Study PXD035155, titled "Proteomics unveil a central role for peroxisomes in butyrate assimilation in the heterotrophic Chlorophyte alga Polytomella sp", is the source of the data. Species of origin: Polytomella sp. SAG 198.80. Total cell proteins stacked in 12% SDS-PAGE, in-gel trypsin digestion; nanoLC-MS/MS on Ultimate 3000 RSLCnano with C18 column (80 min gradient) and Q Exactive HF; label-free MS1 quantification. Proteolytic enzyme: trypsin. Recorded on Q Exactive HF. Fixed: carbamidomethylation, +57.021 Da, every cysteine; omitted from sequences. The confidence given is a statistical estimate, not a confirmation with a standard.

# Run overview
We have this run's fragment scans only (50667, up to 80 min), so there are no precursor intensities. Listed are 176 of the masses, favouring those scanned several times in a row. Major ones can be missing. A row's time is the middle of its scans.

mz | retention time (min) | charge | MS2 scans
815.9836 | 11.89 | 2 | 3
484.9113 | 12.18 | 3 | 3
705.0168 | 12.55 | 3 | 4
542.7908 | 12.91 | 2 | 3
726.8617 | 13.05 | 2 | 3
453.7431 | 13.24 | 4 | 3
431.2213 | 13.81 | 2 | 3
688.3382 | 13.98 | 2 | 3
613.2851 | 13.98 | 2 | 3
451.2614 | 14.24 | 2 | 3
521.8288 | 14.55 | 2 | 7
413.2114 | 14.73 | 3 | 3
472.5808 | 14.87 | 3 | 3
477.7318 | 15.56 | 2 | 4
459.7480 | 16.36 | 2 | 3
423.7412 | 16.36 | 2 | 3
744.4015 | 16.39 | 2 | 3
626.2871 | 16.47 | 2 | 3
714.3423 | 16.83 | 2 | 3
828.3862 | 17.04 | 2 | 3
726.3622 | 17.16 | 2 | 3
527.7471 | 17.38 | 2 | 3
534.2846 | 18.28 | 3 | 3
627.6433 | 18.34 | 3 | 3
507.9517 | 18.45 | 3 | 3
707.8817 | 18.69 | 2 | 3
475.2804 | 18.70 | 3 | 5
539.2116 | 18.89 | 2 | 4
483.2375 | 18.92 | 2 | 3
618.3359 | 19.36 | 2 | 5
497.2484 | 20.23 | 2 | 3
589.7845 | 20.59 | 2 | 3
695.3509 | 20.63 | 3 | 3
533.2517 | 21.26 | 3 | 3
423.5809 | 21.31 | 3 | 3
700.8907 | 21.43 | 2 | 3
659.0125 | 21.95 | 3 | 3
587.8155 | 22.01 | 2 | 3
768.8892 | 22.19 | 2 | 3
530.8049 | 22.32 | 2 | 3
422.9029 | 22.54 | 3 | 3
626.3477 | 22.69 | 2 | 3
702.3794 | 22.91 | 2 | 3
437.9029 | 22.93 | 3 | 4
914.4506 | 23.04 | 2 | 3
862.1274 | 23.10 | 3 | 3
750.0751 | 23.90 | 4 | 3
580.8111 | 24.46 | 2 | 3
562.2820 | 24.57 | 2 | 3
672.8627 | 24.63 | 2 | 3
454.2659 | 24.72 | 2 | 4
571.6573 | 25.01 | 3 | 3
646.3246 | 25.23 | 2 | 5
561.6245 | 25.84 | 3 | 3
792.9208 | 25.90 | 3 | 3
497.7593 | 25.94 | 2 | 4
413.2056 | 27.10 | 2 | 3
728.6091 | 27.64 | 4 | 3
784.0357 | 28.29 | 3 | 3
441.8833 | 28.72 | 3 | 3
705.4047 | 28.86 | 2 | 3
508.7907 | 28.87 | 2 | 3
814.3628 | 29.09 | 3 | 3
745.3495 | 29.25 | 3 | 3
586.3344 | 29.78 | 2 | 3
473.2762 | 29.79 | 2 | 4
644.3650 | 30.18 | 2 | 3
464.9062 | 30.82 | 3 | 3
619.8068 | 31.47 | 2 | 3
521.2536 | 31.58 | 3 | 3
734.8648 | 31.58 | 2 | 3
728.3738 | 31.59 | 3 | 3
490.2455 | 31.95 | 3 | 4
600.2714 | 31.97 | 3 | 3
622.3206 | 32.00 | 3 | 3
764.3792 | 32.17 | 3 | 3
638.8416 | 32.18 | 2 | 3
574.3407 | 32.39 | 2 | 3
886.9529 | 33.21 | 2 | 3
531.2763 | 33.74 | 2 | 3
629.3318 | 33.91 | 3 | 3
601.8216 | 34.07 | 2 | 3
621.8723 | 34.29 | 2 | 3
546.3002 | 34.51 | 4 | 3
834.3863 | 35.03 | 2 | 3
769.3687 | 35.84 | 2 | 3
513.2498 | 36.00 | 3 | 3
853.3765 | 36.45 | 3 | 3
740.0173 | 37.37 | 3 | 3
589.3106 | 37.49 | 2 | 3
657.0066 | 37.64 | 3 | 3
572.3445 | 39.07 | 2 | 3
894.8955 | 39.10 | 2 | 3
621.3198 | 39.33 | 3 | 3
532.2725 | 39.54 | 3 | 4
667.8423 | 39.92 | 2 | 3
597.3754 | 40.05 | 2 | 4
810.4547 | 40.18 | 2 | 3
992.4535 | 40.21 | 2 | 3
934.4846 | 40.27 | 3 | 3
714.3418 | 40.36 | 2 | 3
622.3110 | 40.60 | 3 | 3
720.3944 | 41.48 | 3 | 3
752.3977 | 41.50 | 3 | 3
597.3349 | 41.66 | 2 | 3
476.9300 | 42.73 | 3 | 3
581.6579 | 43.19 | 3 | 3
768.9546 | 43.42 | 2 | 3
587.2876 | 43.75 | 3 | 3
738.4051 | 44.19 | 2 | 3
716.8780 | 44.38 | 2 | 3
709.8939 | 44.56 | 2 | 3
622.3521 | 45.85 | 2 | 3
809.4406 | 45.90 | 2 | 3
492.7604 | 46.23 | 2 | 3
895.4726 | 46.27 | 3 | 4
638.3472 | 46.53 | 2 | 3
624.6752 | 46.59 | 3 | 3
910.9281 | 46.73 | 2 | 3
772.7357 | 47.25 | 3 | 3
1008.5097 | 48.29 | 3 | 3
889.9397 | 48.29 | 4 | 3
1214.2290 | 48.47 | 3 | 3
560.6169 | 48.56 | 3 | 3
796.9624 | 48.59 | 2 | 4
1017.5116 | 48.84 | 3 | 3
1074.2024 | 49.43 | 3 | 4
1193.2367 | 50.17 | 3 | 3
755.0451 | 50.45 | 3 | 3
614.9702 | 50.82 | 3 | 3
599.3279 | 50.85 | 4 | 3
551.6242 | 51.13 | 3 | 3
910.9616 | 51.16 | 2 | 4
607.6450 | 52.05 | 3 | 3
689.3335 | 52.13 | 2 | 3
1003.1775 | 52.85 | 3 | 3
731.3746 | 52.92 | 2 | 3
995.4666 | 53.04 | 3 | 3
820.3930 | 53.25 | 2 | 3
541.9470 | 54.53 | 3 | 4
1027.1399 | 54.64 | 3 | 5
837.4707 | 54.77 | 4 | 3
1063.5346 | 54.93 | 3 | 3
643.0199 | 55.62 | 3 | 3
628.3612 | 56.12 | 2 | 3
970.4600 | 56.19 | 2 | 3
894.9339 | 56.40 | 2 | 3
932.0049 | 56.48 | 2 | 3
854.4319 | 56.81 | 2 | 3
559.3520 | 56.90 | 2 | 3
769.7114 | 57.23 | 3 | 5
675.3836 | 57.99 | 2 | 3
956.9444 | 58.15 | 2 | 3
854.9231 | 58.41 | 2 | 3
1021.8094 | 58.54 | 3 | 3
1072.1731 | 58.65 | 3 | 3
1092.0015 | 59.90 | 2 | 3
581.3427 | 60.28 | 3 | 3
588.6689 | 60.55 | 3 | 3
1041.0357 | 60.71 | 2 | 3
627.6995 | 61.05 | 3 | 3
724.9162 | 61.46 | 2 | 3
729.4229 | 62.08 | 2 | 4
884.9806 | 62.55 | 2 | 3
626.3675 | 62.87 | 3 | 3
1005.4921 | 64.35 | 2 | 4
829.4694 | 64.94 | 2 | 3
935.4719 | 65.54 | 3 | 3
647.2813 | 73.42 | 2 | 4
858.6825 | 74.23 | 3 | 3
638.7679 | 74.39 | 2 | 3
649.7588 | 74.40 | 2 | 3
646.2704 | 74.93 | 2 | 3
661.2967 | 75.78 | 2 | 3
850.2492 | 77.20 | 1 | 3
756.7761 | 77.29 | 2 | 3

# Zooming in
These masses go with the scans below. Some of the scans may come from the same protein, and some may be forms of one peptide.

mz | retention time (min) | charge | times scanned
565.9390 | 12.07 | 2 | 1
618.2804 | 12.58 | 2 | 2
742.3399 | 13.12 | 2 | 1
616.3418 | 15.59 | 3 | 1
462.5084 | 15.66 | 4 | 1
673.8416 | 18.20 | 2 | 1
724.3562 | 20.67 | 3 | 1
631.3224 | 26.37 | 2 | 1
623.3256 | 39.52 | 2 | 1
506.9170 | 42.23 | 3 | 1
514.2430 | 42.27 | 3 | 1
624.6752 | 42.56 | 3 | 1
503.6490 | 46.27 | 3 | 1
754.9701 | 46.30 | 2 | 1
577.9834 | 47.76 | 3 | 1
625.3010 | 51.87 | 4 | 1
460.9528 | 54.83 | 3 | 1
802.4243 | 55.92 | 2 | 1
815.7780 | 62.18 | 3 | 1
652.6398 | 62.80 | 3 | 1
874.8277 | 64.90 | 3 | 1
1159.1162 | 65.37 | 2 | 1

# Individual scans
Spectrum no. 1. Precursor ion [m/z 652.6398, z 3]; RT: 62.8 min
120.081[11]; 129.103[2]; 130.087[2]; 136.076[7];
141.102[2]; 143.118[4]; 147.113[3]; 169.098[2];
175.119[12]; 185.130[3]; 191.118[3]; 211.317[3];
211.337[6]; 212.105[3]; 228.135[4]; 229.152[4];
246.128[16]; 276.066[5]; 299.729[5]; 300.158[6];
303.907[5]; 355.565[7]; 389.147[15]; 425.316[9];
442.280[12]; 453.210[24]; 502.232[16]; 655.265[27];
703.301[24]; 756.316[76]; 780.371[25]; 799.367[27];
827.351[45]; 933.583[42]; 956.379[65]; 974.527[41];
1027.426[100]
Candidate sequences:
#1 CDLLNSIIAEATSDYDR (confidence 99%)
Source protein: Uncharacterized protein (PPAR00522_LOCUS16354, A0A7S0V829, Polytomella parva)
Explained peaks: 136.076 Imm-Y; 175.119 y1; 185.130 IA internal; 228.135 LN internal; 276.066 b2; 389.147 b3; 453.210 y3; 502.232 b4; 655.265 y5; 703.301 b6; 756.316 y6; 799.367 b7-NH3; 827.351 y7; 956.379 y8; 1027.426 y9

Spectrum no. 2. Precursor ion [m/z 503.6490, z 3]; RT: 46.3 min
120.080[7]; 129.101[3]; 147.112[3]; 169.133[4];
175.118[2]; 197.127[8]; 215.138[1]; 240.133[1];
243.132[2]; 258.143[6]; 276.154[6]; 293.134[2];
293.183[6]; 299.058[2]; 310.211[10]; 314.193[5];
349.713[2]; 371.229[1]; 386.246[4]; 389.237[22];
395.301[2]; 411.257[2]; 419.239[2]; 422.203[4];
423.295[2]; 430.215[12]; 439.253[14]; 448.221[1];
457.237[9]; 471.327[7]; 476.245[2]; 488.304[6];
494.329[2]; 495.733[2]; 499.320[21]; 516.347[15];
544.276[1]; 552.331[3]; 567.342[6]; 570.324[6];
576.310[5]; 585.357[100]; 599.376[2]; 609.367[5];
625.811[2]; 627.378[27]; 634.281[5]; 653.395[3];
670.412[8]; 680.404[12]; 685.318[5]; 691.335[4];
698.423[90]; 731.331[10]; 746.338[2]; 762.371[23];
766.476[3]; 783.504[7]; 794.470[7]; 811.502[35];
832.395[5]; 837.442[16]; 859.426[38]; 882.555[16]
Candidate sequences:
#1 KISGLQALLPVLEK (confidence 99%)
Source protein: Uncharacterized protein (PPAR00522_LOCUS16354, A0A7S0V829, Polytomella parva)
Explained peaks: 129.101 y1-H2O; 147.112 y1; 169.133 PV-CO internal; 197.127 PV internal; 215.138 LE-CO internal; 243.132 LE internal; 258.143 y2-H2O; 276.154 y2; 293.183 y5 2+; 310.211 LPV internal; 314.193 b6 2+; 349.713 b7 2+; 371.229 y3-H2O; 389.237 y3; 423.295 LLPV internal; 439.253 PVLE internal; 471.327 a5; 488.304 y4; 499.320 b5; 567.342 y5-H2O; 585.357 y5; 609.367 b6-H2O; 627.378 b6; 680.404 b7-H2O; 783.504 a8; 794.470 b8-NH3; 811.502 b8; 882.555 y8

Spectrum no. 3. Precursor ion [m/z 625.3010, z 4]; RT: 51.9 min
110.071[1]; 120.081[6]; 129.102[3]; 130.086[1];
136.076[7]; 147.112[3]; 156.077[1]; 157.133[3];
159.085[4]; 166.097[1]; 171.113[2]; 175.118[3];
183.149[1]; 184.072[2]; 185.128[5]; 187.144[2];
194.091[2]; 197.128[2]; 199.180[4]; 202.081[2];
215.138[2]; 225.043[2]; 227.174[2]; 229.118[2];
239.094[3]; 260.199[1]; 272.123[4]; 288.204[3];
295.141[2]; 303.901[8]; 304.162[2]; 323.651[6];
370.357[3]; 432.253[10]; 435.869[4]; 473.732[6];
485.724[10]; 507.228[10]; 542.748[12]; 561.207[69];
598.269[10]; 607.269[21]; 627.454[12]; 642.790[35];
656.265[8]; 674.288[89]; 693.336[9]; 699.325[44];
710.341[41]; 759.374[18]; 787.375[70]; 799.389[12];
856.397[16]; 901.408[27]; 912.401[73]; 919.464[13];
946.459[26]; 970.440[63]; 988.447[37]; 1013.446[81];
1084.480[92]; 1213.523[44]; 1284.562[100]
Candidate sequences:
#1 ERCDLLNSIIAEATSDYDREK (confidence 98%)
Source protein: Uncharacterized protein (PPAR00522_LOCUS16354, A0A7S0V829, Polytomella parva)
Explained peaks: 129.102 y1-H2O; 130.086 y1-NH3; 136.076 Imm-Y; 147.112 y1; 157.133 IA-CO internal; 184.072 NS-H2O internal; 185.128 IA internal; 199.180 LL-CO internal; 202.081 NS internal; 227.174 LL internal; 229.118 DL internal; 272.123 AEA internal; 432.253 y3; 485.724 b8-H2O 2+; 507.228 y8 2+; 542.748 y9 2+; 561.207 b4; 598.269 y10-H2O 2+; 607.269 y10 2+; 642.790 y11 2+; 674.288 b5; 699.325 y12 2+; 710.341 y5; 759.374 a6; 787.375 b6; 799.389 y14 2+; 856.397 y15 2+; 901.408 b7; 912.401 y7; 970.440 b8-H2O; 988.447 b8; 1013.446 y8; 1084.480 y9; 1213.523 y10; 1284.562 y11

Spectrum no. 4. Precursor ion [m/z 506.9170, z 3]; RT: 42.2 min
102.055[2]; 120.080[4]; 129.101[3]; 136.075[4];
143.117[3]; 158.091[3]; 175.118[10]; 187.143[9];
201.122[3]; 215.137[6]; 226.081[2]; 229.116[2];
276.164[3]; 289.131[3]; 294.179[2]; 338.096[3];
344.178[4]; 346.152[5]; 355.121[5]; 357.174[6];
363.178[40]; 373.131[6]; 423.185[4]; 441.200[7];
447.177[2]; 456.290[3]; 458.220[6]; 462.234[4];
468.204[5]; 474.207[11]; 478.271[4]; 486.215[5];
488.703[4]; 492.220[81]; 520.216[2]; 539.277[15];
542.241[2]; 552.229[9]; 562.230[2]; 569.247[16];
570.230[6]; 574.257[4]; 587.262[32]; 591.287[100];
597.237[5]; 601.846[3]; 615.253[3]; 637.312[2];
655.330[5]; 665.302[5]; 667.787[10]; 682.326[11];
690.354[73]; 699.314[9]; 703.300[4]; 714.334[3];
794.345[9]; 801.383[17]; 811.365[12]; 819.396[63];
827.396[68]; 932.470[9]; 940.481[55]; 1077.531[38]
Candidate sequences:
#1 TLENELEVVEGMR (confidence 99%)
Source protein: Uncharacterized protein (PPAR00522_LOCUS16354, A0A7S0V829, Polytomella parva)
Explained peaks: 102.055 Imm-E; 158.091 y1-NH3; 175.118 y1; 187.143 a2; 201.122 EV-CO internal; 215.137 b2; 229.116 EV internal; 289.131 y2-NH3; 344.178 b3; 346.152 y3-NH3; 355.121 ENE-H2O internal; 357.174 LEN internal; 363.178 y3; 373.131 ENE internal; 458.220 b4; 474.207 y4-H2O; 486.215 LENE internal; 492.220 y4; 569.247 b5-H2O; 570.230 b5-NH3; 574.257 y5-NH3; 587.262 b5; 591.287 y5; 690.354 y6; 801.383 y7-H2O; 819.396 y7; 932.470 y8

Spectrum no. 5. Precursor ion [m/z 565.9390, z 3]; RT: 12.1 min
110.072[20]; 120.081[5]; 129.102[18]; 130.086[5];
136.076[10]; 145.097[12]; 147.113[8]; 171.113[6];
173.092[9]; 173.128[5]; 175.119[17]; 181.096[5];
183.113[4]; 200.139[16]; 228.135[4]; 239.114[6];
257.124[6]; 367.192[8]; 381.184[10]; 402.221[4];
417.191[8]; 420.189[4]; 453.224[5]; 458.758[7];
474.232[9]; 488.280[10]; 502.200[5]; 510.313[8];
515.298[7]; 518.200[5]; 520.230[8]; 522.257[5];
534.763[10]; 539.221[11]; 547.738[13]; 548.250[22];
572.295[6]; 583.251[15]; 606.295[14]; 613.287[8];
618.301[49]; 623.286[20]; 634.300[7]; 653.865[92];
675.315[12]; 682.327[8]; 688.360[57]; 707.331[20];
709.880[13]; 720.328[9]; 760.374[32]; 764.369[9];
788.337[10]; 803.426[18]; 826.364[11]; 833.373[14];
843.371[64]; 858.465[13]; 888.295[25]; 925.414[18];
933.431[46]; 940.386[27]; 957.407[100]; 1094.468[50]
Candidate sequences: unidentified

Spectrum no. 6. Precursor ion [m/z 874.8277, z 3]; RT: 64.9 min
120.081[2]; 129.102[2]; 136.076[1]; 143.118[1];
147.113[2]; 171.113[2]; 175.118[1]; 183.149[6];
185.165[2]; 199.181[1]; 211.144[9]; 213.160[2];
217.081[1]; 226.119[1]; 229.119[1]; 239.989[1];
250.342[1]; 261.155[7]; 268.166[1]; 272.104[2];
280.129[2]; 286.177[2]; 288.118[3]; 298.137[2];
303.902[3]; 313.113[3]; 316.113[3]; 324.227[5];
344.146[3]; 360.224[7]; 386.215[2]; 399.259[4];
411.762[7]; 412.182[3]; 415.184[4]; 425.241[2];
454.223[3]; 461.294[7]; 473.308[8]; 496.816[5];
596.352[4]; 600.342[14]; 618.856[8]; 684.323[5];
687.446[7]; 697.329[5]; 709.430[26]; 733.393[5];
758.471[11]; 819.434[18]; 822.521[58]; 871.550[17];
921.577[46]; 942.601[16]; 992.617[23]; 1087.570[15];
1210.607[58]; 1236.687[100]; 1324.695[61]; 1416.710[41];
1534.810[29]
Candidate sequences:
#1 TQRPLLIVAEDVESEALATLIVNK (confidence 99%)
Source protein: Uncharacterized protein (PPAR00522_LOCUS16354, A0A7S0V829, Polytomella parva)
Explained peaks: 129.102 y1-H2O; 143.118 VA-CO internal; 147.113 y1; 171.113 VA internal; 183.149 PL-CO internal; 185.165 IV-CO internal; 211.144 PL internal; 213.160 IV internal; 217.081 ES internal; 229.119 VE internal; 261.155 y2; 268.166 LAT-H2O internal; 286.177 LAT internal; 288.118 SEA internal; 316.113 AED internal; 324.227 PLL internal; 344.146 EDV internal; 360.224 y3; 386.215 b3; 399.259 LATL internal; 411.762 b7 2+; 415.184 VAED internal; 461.294 b8 2+; 473.308 y4; 496.816 b9 2+; 596.352 b5; 618.856 b11 2+; 687.446 y6; 709.430 b6; 758.471 y7; 822.521 b7; 871.550 y8; 921.577 b8; 942.601 y9; 992.617 b9; 1236.687 b11; 1534.810 b14-NH3

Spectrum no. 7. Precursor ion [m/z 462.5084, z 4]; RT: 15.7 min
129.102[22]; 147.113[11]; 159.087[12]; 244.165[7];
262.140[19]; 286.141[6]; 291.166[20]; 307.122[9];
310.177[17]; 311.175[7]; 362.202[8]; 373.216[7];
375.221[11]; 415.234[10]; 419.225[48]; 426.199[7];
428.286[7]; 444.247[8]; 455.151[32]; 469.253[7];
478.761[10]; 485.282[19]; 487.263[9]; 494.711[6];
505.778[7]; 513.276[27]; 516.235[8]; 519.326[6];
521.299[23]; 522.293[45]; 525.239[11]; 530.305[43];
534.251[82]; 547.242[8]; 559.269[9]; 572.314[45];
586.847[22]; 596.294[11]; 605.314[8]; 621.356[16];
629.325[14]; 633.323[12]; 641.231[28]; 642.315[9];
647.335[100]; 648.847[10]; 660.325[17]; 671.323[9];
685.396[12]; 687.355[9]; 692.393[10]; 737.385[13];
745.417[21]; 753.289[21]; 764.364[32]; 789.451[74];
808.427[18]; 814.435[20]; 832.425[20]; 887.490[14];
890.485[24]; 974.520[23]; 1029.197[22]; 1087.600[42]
Candidate sequences:
#1 KVTVTKDDSIILDGAGSK (confidence 99%)
Source protein: Uncharacterized protein (PPAR00522_LOCUS16354, A0A7S0V829, Polytomella parva)
Explained peaks: 129.102 y1-H2O; 147.113 y1; 286.141 LDG internal; 291.166 y3; 362.202 y4; 419.225 y5; 428.286 b4; 444.247 b8 2+; 516.235 y6-H2O; 534.251 y6; 629.325 y7-H2O; 647.335 y7; 887.490 b8; 974.520 b9; 1087.600 b10

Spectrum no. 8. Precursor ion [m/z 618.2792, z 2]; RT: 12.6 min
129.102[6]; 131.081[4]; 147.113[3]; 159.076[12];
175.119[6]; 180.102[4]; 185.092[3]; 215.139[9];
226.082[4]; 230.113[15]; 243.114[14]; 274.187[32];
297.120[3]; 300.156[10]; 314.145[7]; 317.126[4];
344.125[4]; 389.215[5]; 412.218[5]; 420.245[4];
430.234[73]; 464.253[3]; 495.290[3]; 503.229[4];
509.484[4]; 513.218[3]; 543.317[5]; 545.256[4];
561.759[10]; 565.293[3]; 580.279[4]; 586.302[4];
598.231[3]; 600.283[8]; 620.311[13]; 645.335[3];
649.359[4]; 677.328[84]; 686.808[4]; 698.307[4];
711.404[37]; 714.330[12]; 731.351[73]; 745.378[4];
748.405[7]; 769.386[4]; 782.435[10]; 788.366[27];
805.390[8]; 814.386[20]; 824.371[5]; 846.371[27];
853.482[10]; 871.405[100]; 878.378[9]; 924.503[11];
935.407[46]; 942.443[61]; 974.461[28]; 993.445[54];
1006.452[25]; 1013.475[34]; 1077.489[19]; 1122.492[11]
Candidate sequences:
#1 SAAAGM(+15.99)NPMDVR (confidence 99%)
Source protein: Uncharacterized protein (PPAR00522_LOCUS16354, A0A7S0V829, Polytomella parva)
Explained peaks: 131.081 a2; 159.076 b2; 175.119 y1; 230.113 b3; 274.187 y2; 344.125 PMD internal; 389.215 y3; 503.229 y4-NH3; 600.283 y5-NH3; 714.330 y6-NH3; 731.351 y6; 814.386 y7-CH4SO; 871.405 y8-CH4SO; 878.378 y7; 935.407 y8; 942.443 y9-CH4SO; 1006.452 y9; 1077.489 y10

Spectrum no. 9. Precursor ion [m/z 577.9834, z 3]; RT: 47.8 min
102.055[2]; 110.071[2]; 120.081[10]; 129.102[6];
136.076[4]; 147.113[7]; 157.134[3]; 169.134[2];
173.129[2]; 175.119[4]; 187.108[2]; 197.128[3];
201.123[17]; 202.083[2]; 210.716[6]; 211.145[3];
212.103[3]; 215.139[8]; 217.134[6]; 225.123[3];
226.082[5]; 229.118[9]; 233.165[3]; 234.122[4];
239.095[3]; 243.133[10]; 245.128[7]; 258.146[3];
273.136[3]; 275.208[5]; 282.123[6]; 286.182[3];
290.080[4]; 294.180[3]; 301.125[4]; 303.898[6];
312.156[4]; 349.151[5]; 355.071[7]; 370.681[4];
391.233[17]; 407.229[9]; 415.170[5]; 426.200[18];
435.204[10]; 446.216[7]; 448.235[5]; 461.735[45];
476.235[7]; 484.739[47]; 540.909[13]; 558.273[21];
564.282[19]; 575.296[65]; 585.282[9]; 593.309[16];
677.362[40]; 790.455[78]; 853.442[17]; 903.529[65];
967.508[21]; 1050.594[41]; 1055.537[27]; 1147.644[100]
Candidate sequences:
#1 VELENPFILLCEKK (confidence 99%)
Source protein: Uncharacterized protein (PPAR00522_LOCUS16354, A0A7S0V829, Polytomella parva)
Explained peaks: 102.055 Imm-E; 120.081 Imm-F; 129.102 y1-H2O; 147.113 y1; 201.123 a2; 212.103 NP internal; 215.139 EL-CO internal; 217.134 PF-CO internal; 225.123 EL-H2O internal; 229.118 b2; 243.133 EL internal; 245.128 PF internal; 258.146 EK internal; 275.208 y2; 290.080 CE internal; 564.282 y4; 585.282 b5; 677.362 y5; 790.455 y6; 903.529 y7; 1050.594 y8; 1147.644 y9

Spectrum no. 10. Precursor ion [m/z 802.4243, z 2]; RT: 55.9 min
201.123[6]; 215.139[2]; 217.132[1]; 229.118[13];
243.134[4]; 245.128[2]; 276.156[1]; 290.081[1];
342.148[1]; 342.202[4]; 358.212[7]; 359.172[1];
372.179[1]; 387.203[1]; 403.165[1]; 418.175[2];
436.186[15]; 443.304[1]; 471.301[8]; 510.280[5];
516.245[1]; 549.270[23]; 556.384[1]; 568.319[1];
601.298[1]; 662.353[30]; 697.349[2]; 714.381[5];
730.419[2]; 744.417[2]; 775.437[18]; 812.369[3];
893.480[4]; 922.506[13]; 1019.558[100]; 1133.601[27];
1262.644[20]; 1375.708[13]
Against scan 9, this peptide measures about 128.09 Da lighter. The peaks in common include scan 9's b2. Moved by the same mass: that scan's y4 to 436.186 (y3 here), y5 to 549.270 (y4 here), y6 to 662.353 (y5 here), y7 to 775.437 (y6 here), y8 to 922.506 (y7 here).
Candidate sequences:
#1 VELENPFILLCEK (confidence 99%)
Source protein: Uncharacterized protein (PPAR00522_LOCUS16354, A0A7S0V829, Polytomella parva)
Explained peaks: 201.123 a2; 215.139 EL-CO internal; 217.132 PF-CO internal; 229.118 b2; 243.134 EL internal; 245.128 PF internal; 276.156 y2; 290.081 CE internal; 342.202 b3; 358.212 PFI internal; 359.172 NPF internal; 372.179 ELE internal; 387.203 LLC internal; 403.165 LCE internal; 418.175 y3-H2O; 436.186 y3; 510.280 y8 2+; 516.245 LLCE internal; 549.270 y4; 662.353 y5; 775.437 y6; 922.506 y7; 1019.558 y8; 1133.601 y9; 1262.644 y10

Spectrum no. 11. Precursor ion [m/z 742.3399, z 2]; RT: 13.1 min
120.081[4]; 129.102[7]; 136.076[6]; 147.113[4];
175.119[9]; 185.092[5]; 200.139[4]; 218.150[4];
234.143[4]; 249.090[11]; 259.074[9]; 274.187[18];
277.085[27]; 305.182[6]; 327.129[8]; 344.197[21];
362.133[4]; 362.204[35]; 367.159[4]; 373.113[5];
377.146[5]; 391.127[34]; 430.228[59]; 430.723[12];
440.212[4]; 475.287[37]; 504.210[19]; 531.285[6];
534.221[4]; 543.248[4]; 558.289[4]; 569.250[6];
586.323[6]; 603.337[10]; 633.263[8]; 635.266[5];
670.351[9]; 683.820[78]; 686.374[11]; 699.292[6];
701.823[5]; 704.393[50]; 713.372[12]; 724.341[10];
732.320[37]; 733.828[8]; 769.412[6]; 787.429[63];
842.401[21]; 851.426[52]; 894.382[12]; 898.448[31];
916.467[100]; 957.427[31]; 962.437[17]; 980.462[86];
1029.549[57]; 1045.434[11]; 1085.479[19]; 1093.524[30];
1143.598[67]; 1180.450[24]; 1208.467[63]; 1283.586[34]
Candidate sequences:
#1 M(+15.99)ENLEM(+15.99)TQLGSAK (confidence 99%)
Source protein: Uncharacterized protein (PPAR00522_LOCUS16354, A0A7S0V829, Polytomella parva)
Explained peaks: 129.102 y1-H2O; 147.113 y1; 200.139 y2-H2O; 218.150 y2; 249.090 a2; 259.074 b2-H2O; 277.085 b2; 305.182 y3; 327.129 b3-CH4SO; 344.197 y4-H2O; 362.204 y4; 373.113 b3-H2O; 377.146 M(+15.99)TQ internal; 391.127 b3; 440.212 b4-CH4SO; 475.287 y5; 504.210 b4; 586.323 y6-NH3; 603.337 y6; 633.263 b5; 686.374 y7-H2O; 704.393 y7; 733.828 prec-NH3 2+; 787.429 y8-CH4SO; 851.426 y8; 916.467 y9-CH4SO; 980.462 y9; 1029.549 y10-CH4SO; 1143.598 y11-CH4SO

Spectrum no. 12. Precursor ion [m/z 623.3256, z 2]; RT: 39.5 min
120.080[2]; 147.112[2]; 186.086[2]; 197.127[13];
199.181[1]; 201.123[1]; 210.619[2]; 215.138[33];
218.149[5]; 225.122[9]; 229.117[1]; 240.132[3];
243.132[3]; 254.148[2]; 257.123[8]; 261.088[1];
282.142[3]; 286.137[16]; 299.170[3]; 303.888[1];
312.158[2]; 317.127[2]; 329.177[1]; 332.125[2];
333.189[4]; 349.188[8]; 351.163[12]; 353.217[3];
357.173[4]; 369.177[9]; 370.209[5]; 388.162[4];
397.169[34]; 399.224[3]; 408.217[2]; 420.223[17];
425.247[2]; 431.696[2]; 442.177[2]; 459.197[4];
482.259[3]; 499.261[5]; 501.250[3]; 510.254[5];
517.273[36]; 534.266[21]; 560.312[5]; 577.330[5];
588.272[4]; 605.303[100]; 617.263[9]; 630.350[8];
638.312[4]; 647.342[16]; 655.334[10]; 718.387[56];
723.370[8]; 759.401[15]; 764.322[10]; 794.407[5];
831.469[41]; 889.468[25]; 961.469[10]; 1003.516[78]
Candidate sequences:
#1 EIGDLIANAMAK (confidence 99%)
Source protein: Uncharacterized protein (PPAR00522_LOCUS16354, A0A7S0V829, Polytomella parva)
Explained peaks: 147.112 y1; 186.086 AN internal; 201.123 y2-NH3; 215.138 a2; 218.149 y2; 225.122 b2-H2O; 229.117 DL internal; 243.132 b2; 257.123 ANA internal; 282.142 b3-H2O; 286.137 IGD internal; 299.170 IAN internal; 317.127 NAM internal; 349.188 y3; 370.209 IANA internal; 388.162 ANAM internal; 397.169 b4-H2O; 399.224 IGDL internal; 420.223 y4; 510.254 b5-H2O; 534.266 y5; 588.272 y6-NH3; 605.303 y6; 718.387 y7; 831.469 y8; 1003.516 y10

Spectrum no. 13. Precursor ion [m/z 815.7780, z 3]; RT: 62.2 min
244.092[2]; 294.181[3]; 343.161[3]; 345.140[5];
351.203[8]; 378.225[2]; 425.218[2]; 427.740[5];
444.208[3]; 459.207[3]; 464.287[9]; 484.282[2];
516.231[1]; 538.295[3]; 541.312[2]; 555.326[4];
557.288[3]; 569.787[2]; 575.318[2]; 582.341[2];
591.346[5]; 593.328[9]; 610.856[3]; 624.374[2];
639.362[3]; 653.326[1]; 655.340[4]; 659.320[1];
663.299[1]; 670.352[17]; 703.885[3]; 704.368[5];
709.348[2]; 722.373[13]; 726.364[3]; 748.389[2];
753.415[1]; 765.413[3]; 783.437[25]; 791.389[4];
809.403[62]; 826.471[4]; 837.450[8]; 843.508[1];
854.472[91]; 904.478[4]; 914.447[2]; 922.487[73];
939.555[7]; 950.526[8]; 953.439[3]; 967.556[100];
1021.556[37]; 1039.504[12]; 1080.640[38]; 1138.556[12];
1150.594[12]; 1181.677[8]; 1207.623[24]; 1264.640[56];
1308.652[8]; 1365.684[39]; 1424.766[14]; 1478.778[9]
Candidate sequences:
#1 KANLQDIAILTGGEVISEELGFK (confidence 99%)
Source protein: Uncharacterized protein (PPAR00522_LOCUS16354, A0A7S0V829, Polytomella parva)
Explained peaks: 244.092 QD internal; 294.181 y2; 343.161 GGEV internal; 345.140 TGGE internal; 351.203 y3; 427.740 b8 2+; 459.207 ISEE internal; 464.287 y4; 484.282 b9 2+; 538.295 b5-NH3; 555.326 b5; 575.318 y5-H2O; 582.341 b11-H2O 2+; 591.346 b11 2+; 593.328 y5; 610.856 b12-H2O 2+; 639.362 b13-H2O 2+; 653.326 b6-NH3; 670.352 b6; 703.885 b14-H2O 2+; 722.373 y6; 753.415 b15-H2O 2+; 783.437 b7; 791.389 y7-H2O; 809.403 y7; 837.450 b8-NH3; 854.472 b8; 904.478 y8-H2O; 922.487 y8; 939.555 a9; 950.526 b9-NH3; 967.556 b9; 1021.556 y9; 1080.640 b10; 1150.594 y10; 1207.623 y11; 1264.640 y12; 1365.684 y13; 1424.766 b14; 1478.778 y14

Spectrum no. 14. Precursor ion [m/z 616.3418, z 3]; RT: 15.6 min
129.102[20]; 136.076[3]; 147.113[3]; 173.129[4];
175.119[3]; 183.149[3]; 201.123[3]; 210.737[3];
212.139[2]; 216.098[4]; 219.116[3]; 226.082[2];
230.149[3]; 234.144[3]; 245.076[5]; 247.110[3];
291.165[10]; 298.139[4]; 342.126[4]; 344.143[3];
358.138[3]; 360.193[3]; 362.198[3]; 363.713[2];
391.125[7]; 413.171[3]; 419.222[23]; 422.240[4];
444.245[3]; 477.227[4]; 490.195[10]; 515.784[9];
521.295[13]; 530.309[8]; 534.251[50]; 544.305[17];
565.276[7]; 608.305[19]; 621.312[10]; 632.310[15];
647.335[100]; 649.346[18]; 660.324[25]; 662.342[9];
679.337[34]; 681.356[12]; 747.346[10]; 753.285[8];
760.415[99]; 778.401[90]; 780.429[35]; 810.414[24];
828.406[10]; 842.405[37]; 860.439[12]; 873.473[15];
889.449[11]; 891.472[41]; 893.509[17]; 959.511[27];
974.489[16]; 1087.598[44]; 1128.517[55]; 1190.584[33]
The same neutral mass as scan 7, at another charge and at about the same time. Shared peaks include scan 7's b8 2+, b10, y1, y3, y4, y5, y6 and y7.
Candidate sequences:
#1 KVTVTKDDSIILDGAGSK (confidence 99%)
Source protein: Uncharacterized protein (PPAR00522_LOCUS16354, A0A7S0V829, Polytomella parva)
Explained peaks: 129.102 y1-H2O; 147.113 y1; 216.098 AGS internal; 234.144 y2; 291.165 y3; 362.198 y4; 419.222 y5; 444.245 b8 2+; 534.251 y6; 544.305 b10 2+; 647.335 y7; 760.415 y8; 810.414 y16 2+; 1087.598 b10; 1190.584 y12

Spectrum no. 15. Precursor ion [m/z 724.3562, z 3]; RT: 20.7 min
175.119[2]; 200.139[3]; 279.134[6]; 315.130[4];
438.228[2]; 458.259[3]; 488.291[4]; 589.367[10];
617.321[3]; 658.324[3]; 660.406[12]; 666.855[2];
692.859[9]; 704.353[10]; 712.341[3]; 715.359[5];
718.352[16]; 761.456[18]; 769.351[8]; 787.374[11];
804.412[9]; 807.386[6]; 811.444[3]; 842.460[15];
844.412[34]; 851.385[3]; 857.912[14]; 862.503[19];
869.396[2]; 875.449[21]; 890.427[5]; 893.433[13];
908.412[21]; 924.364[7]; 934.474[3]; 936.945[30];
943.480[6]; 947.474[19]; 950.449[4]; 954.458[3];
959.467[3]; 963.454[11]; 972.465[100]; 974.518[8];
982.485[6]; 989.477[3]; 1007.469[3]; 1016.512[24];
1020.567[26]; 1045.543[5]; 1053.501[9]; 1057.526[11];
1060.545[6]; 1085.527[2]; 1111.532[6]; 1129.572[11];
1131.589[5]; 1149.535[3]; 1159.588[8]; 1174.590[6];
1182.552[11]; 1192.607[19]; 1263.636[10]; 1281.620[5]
Candidate sequences: unknown

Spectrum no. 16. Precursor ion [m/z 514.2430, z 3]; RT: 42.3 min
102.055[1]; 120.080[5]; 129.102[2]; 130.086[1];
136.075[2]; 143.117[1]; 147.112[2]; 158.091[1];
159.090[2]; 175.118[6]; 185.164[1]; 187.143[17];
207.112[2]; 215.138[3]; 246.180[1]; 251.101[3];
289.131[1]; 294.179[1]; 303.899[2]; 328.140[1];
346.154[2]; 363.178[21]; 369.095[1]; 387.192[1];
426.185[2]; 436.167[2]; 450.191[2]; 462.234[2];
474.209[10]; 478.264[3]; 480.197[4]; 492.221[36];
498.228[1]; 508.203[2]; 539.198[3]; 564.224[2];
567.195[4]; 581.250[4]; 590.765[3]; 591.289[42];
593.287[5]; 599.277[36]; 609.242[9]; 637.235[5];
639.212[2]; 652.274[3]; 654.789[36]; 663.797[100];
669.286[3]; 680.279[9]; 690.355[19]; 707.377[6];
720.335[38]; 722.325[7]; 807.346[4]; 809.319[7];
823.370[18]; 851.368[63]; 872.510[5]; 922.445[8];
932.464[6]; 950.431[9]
Compared with scan 4, the neutral mass is about 21.98 Da heavier. Recurring here: scan 4's b2, y1, y3, y4, y5 and y6. Shifted by that mass: scan 4's b5 to 609.242.
Candidate sequences:
#1 TLENELEVVEGMR with a sodium ion in place of a proton (+21.982 Da) (unlocalised) (confidence 90%)
Source protein: Uncharacterized protein (PPAR00522_LOCUS16354, A0A7S0V829, Polytomella parva)
Explained peaks: 102.055 Imm-E; 158.091 y1-NH3; 175.118 y1; 187.143 a2; 215.138 b2; 289.131 y2-NH3; 346.154 y3-NH3; 363.178 y3; 474.209 y4-H2O; 492.221 y4; 581.250 a5; 590.765 y10-NH3 2+; 591.289 y5; 599.277 y10 2+; 609.242 b5; 654.789 y11-H2O 2+; 663.797 y11 2+; 690.355 y6; 720.335 y12 2+; 722.325 b6; 823.370 a7; 851.368 b7; 922.445 a8; 950.431 b8

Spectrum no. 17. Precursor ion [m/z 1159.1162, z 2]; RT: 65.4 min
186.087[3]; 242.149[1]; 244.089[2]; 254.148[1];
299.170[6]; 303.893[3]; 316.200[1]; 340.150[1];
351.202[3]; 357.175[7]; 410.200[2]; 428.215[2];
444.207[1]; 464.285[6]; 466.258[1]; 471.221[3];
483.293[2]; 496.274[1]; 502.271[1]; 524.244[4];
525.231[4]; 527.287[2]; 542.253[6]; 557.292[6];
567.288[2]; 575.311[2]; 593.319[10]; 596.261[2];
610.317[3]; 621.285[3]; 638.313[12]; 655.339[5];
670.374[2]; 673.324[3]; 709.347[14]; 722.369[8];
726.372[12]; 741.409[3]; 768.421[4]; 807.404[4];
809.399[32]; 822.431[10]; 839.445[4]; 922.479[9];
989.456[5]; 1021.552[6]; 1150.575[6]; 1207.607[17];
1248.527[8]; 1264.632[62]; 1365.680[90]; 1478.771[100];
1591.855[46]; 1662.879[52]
Relative to scan 13, this peptide measures about 128.09 Da lighter. Shared peaks include scan 13's y7, y8, y9, y10, y11, y12, y13 and y14. Shifted by that mass: that scan's b6 to 542.253 (b5 here), b7 to 655.339 (b6 here), b8 to 726.372 (b7 here), b9 to 839.445 (b8 here).
Candidate sequences:
#1 ANLQDIAILTGGEVISEELGFK (confidence 99%)
Source protein: Uncharacterized protein (PPAR00522_LOCUS16354, A0A7S0V829, Polytomella parva)
Explained peaks: 186.087 b2; 242.149 LQ internal; 299.170 b3; 351.202 y3; 357.175 LQD internal; 410.200 b4-NH3; 428.215 QDIA internal; 464.285 y4; 471.221 NLQD internal; 524.244 b5-H2O; 525.231 b5-NH3; 542.253 b5; 575.311 y5-H2O; 593.319 y5; 638.313 b6-NH3; 655.339 b6; 709.347 b7-NH3; 722.369 y6; 726.372 b7; 809.399 y7; 822.431 b8-NH3; 839.445 b8; 922.479 y8; 1021.552 y9; 1150.575 y10; 1207.607 y11; 1264.632 y12; 1365.680 y13; 1478.771 y14; 1591.855 y15; 1662.879 y16

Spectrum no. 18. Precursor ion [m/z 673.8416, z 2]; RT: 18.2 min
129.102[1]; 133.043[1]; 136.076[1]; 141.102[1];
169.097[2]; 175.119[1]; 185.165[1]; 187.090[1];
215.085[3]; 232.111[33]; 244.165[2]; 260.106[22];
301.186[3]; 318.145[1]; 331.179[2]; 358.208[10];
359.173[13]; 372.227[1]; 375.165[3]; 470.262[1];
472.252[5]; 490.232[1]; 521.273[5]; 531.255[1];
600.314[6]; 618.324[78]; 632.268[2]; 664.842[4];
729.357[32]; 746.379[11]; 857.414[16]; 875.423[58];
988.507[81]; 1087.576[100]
Candidate sequences:
#1 CVVIEQPYGGPK (confidence 99%)
Source protein: Uncharacterized protein (PPAR00522_LOCUS16354, A0A7S0V829, Polytomella parva)
Explained peaks: 129.102 y1-H2O; 133.043 a1; 136.076 Imm-Y; 232.111 a2; 244.165 y2; 260.106 b2; 301.186 y3; 318.145 PYG internal; 331.179 a3; 358.208 y4; 359.173 b3; 375.165 PYGG internal; 470.262 VIEQ internal; 521.273 y5; 618.324 y6; 664.842 prec-H2O 2+; 729.357 b6; 746.379 y7; 857.414 y8-H2O; 875.423 y8; 988.507 y9; 1087.576 y10

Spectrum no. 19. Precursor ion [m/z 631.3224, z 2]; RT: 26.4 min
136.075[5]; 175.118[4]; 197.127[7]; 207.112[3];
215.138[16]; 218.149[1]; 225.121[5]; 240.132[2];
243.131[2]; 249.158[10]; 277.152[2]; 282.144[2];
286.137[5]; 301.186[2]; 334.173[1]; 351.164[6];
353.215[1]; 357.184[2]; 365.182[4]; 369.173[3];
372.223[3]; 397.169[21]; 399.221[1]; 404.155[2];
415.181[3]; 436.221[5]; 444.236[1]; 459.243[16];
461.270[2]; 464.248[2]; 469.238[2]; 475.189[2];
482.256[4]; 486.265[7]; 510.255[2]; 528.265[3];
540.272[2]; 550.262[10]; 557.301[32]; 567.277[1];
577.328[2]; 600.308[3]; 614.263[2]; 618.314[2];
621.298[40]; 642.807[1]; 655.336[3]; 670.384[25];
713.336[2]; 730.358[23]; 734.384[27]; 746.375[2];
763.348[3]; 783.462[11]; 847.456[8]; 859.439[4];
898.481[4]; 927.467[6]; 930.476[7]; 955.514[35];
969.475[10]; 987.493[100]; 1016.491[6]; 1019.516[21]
Relative to scan 12, this peptide measures about 15.99 Da heavier. Recurring here: scan 12's b2 and y2. Shifted by that mass: scan 12's y3 to 365.182, y4 to 436.221, y5 to 550.262, y6 to 621.298, y7 to 734.384.
Candidate sequences:
#1 EIGDLIANAM(+15.99)AK (confidence 99%)
Source protein: Uncharacterized protein (PPAR00522_LOCUS16354, A0A7S0V829, Polytomella parva)
Explained peaks: 215.138 a2; 218.149 y2; 225.121 b2-H2O; 243.131 b2; 282.144 b3-H2O; 286.137 IGD internal; 301.186 y3-CH4SO; 365.182 y3; 372.223 y4-CH4SO; 397.169 b4-H2O; 399.221 IGDL internal; 404.155 ANAM(+15.99) internal; 415.181 b4; 436.221 y4; 486.265 y5-CH4SO; 510.255 y10 2+; 528.265 b5; 550.262 y5; 557.301 y6-CH4SO; 621.298 y6; 670.384 y7-CH4SO; 734.384 y7; 847.456 y8; 955.514 y10-CH4SO; 1019.516 y10

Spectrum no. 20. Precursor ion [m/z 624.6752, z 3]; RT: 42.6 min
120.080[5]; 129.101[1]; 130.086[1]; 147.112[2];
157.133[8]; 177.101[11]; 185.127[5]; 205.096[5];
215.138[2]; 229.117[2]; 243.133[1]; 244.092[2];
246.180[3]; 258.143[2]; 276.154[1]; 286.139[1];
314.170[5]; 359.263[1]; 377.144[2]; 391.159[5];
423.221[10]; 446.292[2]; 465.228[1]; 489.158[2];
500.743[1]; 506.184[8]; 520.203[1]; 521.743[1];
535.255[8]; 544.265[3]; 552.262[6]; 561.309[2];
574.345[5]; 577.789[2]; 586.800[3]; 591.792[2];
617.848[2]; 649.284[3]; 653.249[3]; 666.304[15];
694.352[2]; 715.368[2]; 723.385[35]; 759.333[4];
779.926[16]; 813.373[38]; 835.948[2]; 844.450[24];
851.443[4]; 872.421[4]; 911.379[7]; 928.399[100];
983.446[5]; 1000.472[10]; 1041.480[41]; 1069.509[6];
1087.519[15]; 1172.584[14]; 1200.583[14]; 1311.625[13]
Candidate sequences:
#1 AIELPDRFENIGASLVK (confidence 99%)
Source protein: Uncharacterized protein (PPAR00522_LOCUS16354, A0A7S0V829, Polytomella parva)
Explained peaks: 120.080 Imm-F; 129.101 y1-H2O; 130.086 y1-NH3; 147.112 y1; 157.133 a2; 185.127 b2; 215.138 y4-NH3 2+; 246.180 y2; 314.170 b3; 359.263 y3; 391.159 FEN internal; 446.292 y4; 723.385 y13 2+; 759.333 PDRFEN internal; 779.926 y14 2+; 844.450 y15 2+
Probable co-eluting peptide: GFIDFNEFEK (2+, m/z 623.29): 205.096 b2; 276.154 y2; 423.221 y3; 552.262 y4; 666.304 y5; 813.373 y6; 928.399 y7; 1041.480 y8

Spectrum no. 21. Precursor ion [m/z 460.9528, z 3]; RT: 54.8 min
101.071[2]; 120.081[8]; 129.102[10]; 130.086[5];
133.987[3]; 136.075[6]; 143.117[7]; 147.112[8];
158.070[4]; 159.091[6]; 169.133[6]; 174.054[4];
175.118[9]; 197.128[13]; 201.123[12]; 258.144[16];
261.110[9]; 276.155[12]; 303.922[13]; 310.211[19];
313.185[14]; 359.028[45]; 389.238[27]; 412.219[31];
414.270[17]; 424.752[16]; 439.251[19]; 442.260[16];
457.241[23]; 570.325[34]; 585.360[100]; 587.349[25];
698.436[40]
Relative to scan 2, the neutral mass is about 128.09 Da lighter. Recurring here: scan 2's y1, y2, y3 and y5.
Candidate sequences:
#1 ISGLQALLPVLEK (confidence 99%)
Source protein: Uncharacterized protein (PPAR00522_LOCUS16354, A0A7S0V829, Polytomella parva)
Explained peaks: 101.071 Imm-Q; 129.102 y1-H2O; 130.086 y1-NH3; 147.112 y1; 169.133 PV-CO internal; 197.128 PV internal; 201.123 b2; 258.144 b3; 276.155 y2; 310.211 LPV internal; 313.185 LQA internal; 389.238 y3; 439.251 PVLE internal; 570.325 b6; 585.360 y5; 698.436 y6

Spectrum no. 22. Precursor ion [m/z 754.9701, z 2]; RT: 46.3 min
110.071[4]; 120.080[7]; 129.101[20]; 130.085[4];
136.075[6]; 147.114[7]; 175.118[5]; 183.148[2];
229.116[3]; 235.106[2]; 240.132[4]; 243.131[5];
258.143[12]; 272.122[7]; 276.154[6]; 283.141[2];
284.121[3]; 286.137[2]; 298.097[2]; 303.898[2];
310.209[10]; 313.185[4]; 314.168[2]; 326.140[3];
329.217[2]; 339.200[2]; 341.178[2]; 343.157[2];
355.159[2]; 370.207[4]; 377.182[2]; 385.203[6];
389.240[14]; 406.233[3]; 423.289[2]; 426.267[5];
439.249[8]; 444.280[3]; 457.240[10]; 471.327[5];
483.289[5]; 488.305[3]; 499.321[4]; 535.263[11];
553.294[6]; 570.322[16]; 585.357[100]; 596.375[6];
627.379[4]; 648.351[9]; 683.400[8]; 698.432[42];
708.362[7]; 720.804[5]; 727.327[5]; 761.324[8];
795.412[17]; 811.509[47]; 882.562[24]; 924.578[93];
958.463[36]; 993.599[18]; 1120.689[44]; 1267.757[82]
Same neutral mass as scan 2, in a different charge state and at about the same time. Shared peaks include scan 2's b6, b8, y1, y2, y3, y4, y5 and y8.
Candidate sequences:
#1 KISGLQALLPVLEK (confidence 99%)
Source protein: Uncharacterized protein (PPAR00522_LOCUS16354, A0A7S0V829, Polytomella parva)
Explained peaks: 129.101 y1-H2O; 130.085 y1-NH3; 147.114 y1; 243.131 LE internal; 258.143 y2-H2O; 276.154 y2; 310.209 LPV internal; 313.185 LQA internal; 329.217 b3; 370.207 GLQA internal; 389.240 y3; 426.267 LQAL internal; 471.327 a5; 488.305 y4; 499.321 b5; 585.357 y5; 627.379 b6; 811.509 b8; 882.562 y8; 924.578 b9; 993.599 y9-NH3; 1120.689 b11; 1267.757 y12

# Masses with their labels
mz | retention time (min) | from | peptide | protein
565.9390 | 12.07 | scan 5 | unknown | -
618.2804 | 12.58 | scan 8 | SAAAGM(+15.99)NPMDVR | Uncharacterized protein (A0A7S0V829)
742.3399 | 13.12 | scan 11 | M(+15.99)ENLEM(+15.99)TQLGSAK | Uncharacterized protein (A0A7S0V829)
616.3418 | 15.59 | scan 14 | KVTVTKDDSIILDGAGSK | Uncharacterized protein (A0A7S0V829)
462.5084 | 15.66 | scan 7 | KVTVTKDDSIILDGAGSK | Uncharacterized protein (A0A7S0V829)
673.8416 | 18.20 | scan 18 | CVVIEQPYGGPK | Uncharacterized protein (A0A7S0V829)
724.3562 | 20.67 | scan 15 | unknown | -
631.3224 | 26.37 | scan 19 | EIGDLIANAM(+15.99)AK | Uncharacterized protein (A0A7S0V829)
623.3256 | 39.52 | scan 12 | EIGDLIANAMAK | Uncharacterized protein (A0A7S0V829)
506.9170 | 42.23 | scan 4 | TLENELEVVEGMR | Uncharacterized protein (A0A7S0V829)
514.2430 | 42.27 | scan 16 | TLENELEVVEGMR plus a sodium ion in place of a proton (+21.982 Da), site not determined | Uncharacterized protein (A0A7S0V829)
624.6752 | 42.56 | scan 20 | AIELPDRFENIGASLVK | Uncharacterized protein (A0A7S0V829)
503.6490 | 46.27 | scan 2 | KISGLQALLPVLEK | Uncharacterized protein (A0A7S0V829)
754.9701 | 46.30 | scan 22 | KISGLQALLPVLEK | Uncharacterized protein (A0A7S0V829)
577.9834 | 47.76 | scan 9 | VELENPFILLCEKK | Uncharacterized protein (A0A7S0V829)
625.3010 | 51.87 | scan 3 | ERCDLLNSIIAEATSDYDREK | Uncharacterized protein (A0A7S0V829)
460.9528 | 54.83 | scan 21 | ISGLQALLPVLEK | Uncharacterized protein (A0A7S0V829)
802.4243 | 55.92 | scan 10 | VELENPFILLCEK | Uncharacterized protein (A0A7S0V829)
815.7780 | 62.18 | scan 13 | KANLQDIAILTGGEVISEELGFK | Uncharacterized protein (A0A7S0V829)
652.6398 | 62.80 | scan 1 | CDLLNSIIAEATSDYDR | Uncharacterized protein (A0A7S0V829)
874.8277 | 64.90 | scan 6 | TQRPLLIVAEDVESEALATLIVNK | Uncharacterized protein (A0A7S0V829)
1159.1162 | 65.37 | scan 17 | ANLQDIAILTGGEVISEELGFK | Uncharacterized protein (A0A7S0V829)

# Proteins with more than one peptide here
- Scans 1, 2, 3, 4, 6, 7, 8, 9, 10, 11, 12, 13, 14, 16, 17, 18, 19, 20, 21 and 22: 16 peptides of Uncharacterized protein (PPAR00522_LOCUS16354, A0A7S0V829, Polytomella parva). These scans cover residues 64-75, 86-102, 133-144, 184-195, 209-221, 240-266, 270-293, 313-366 and 371-391 of its 409 residues.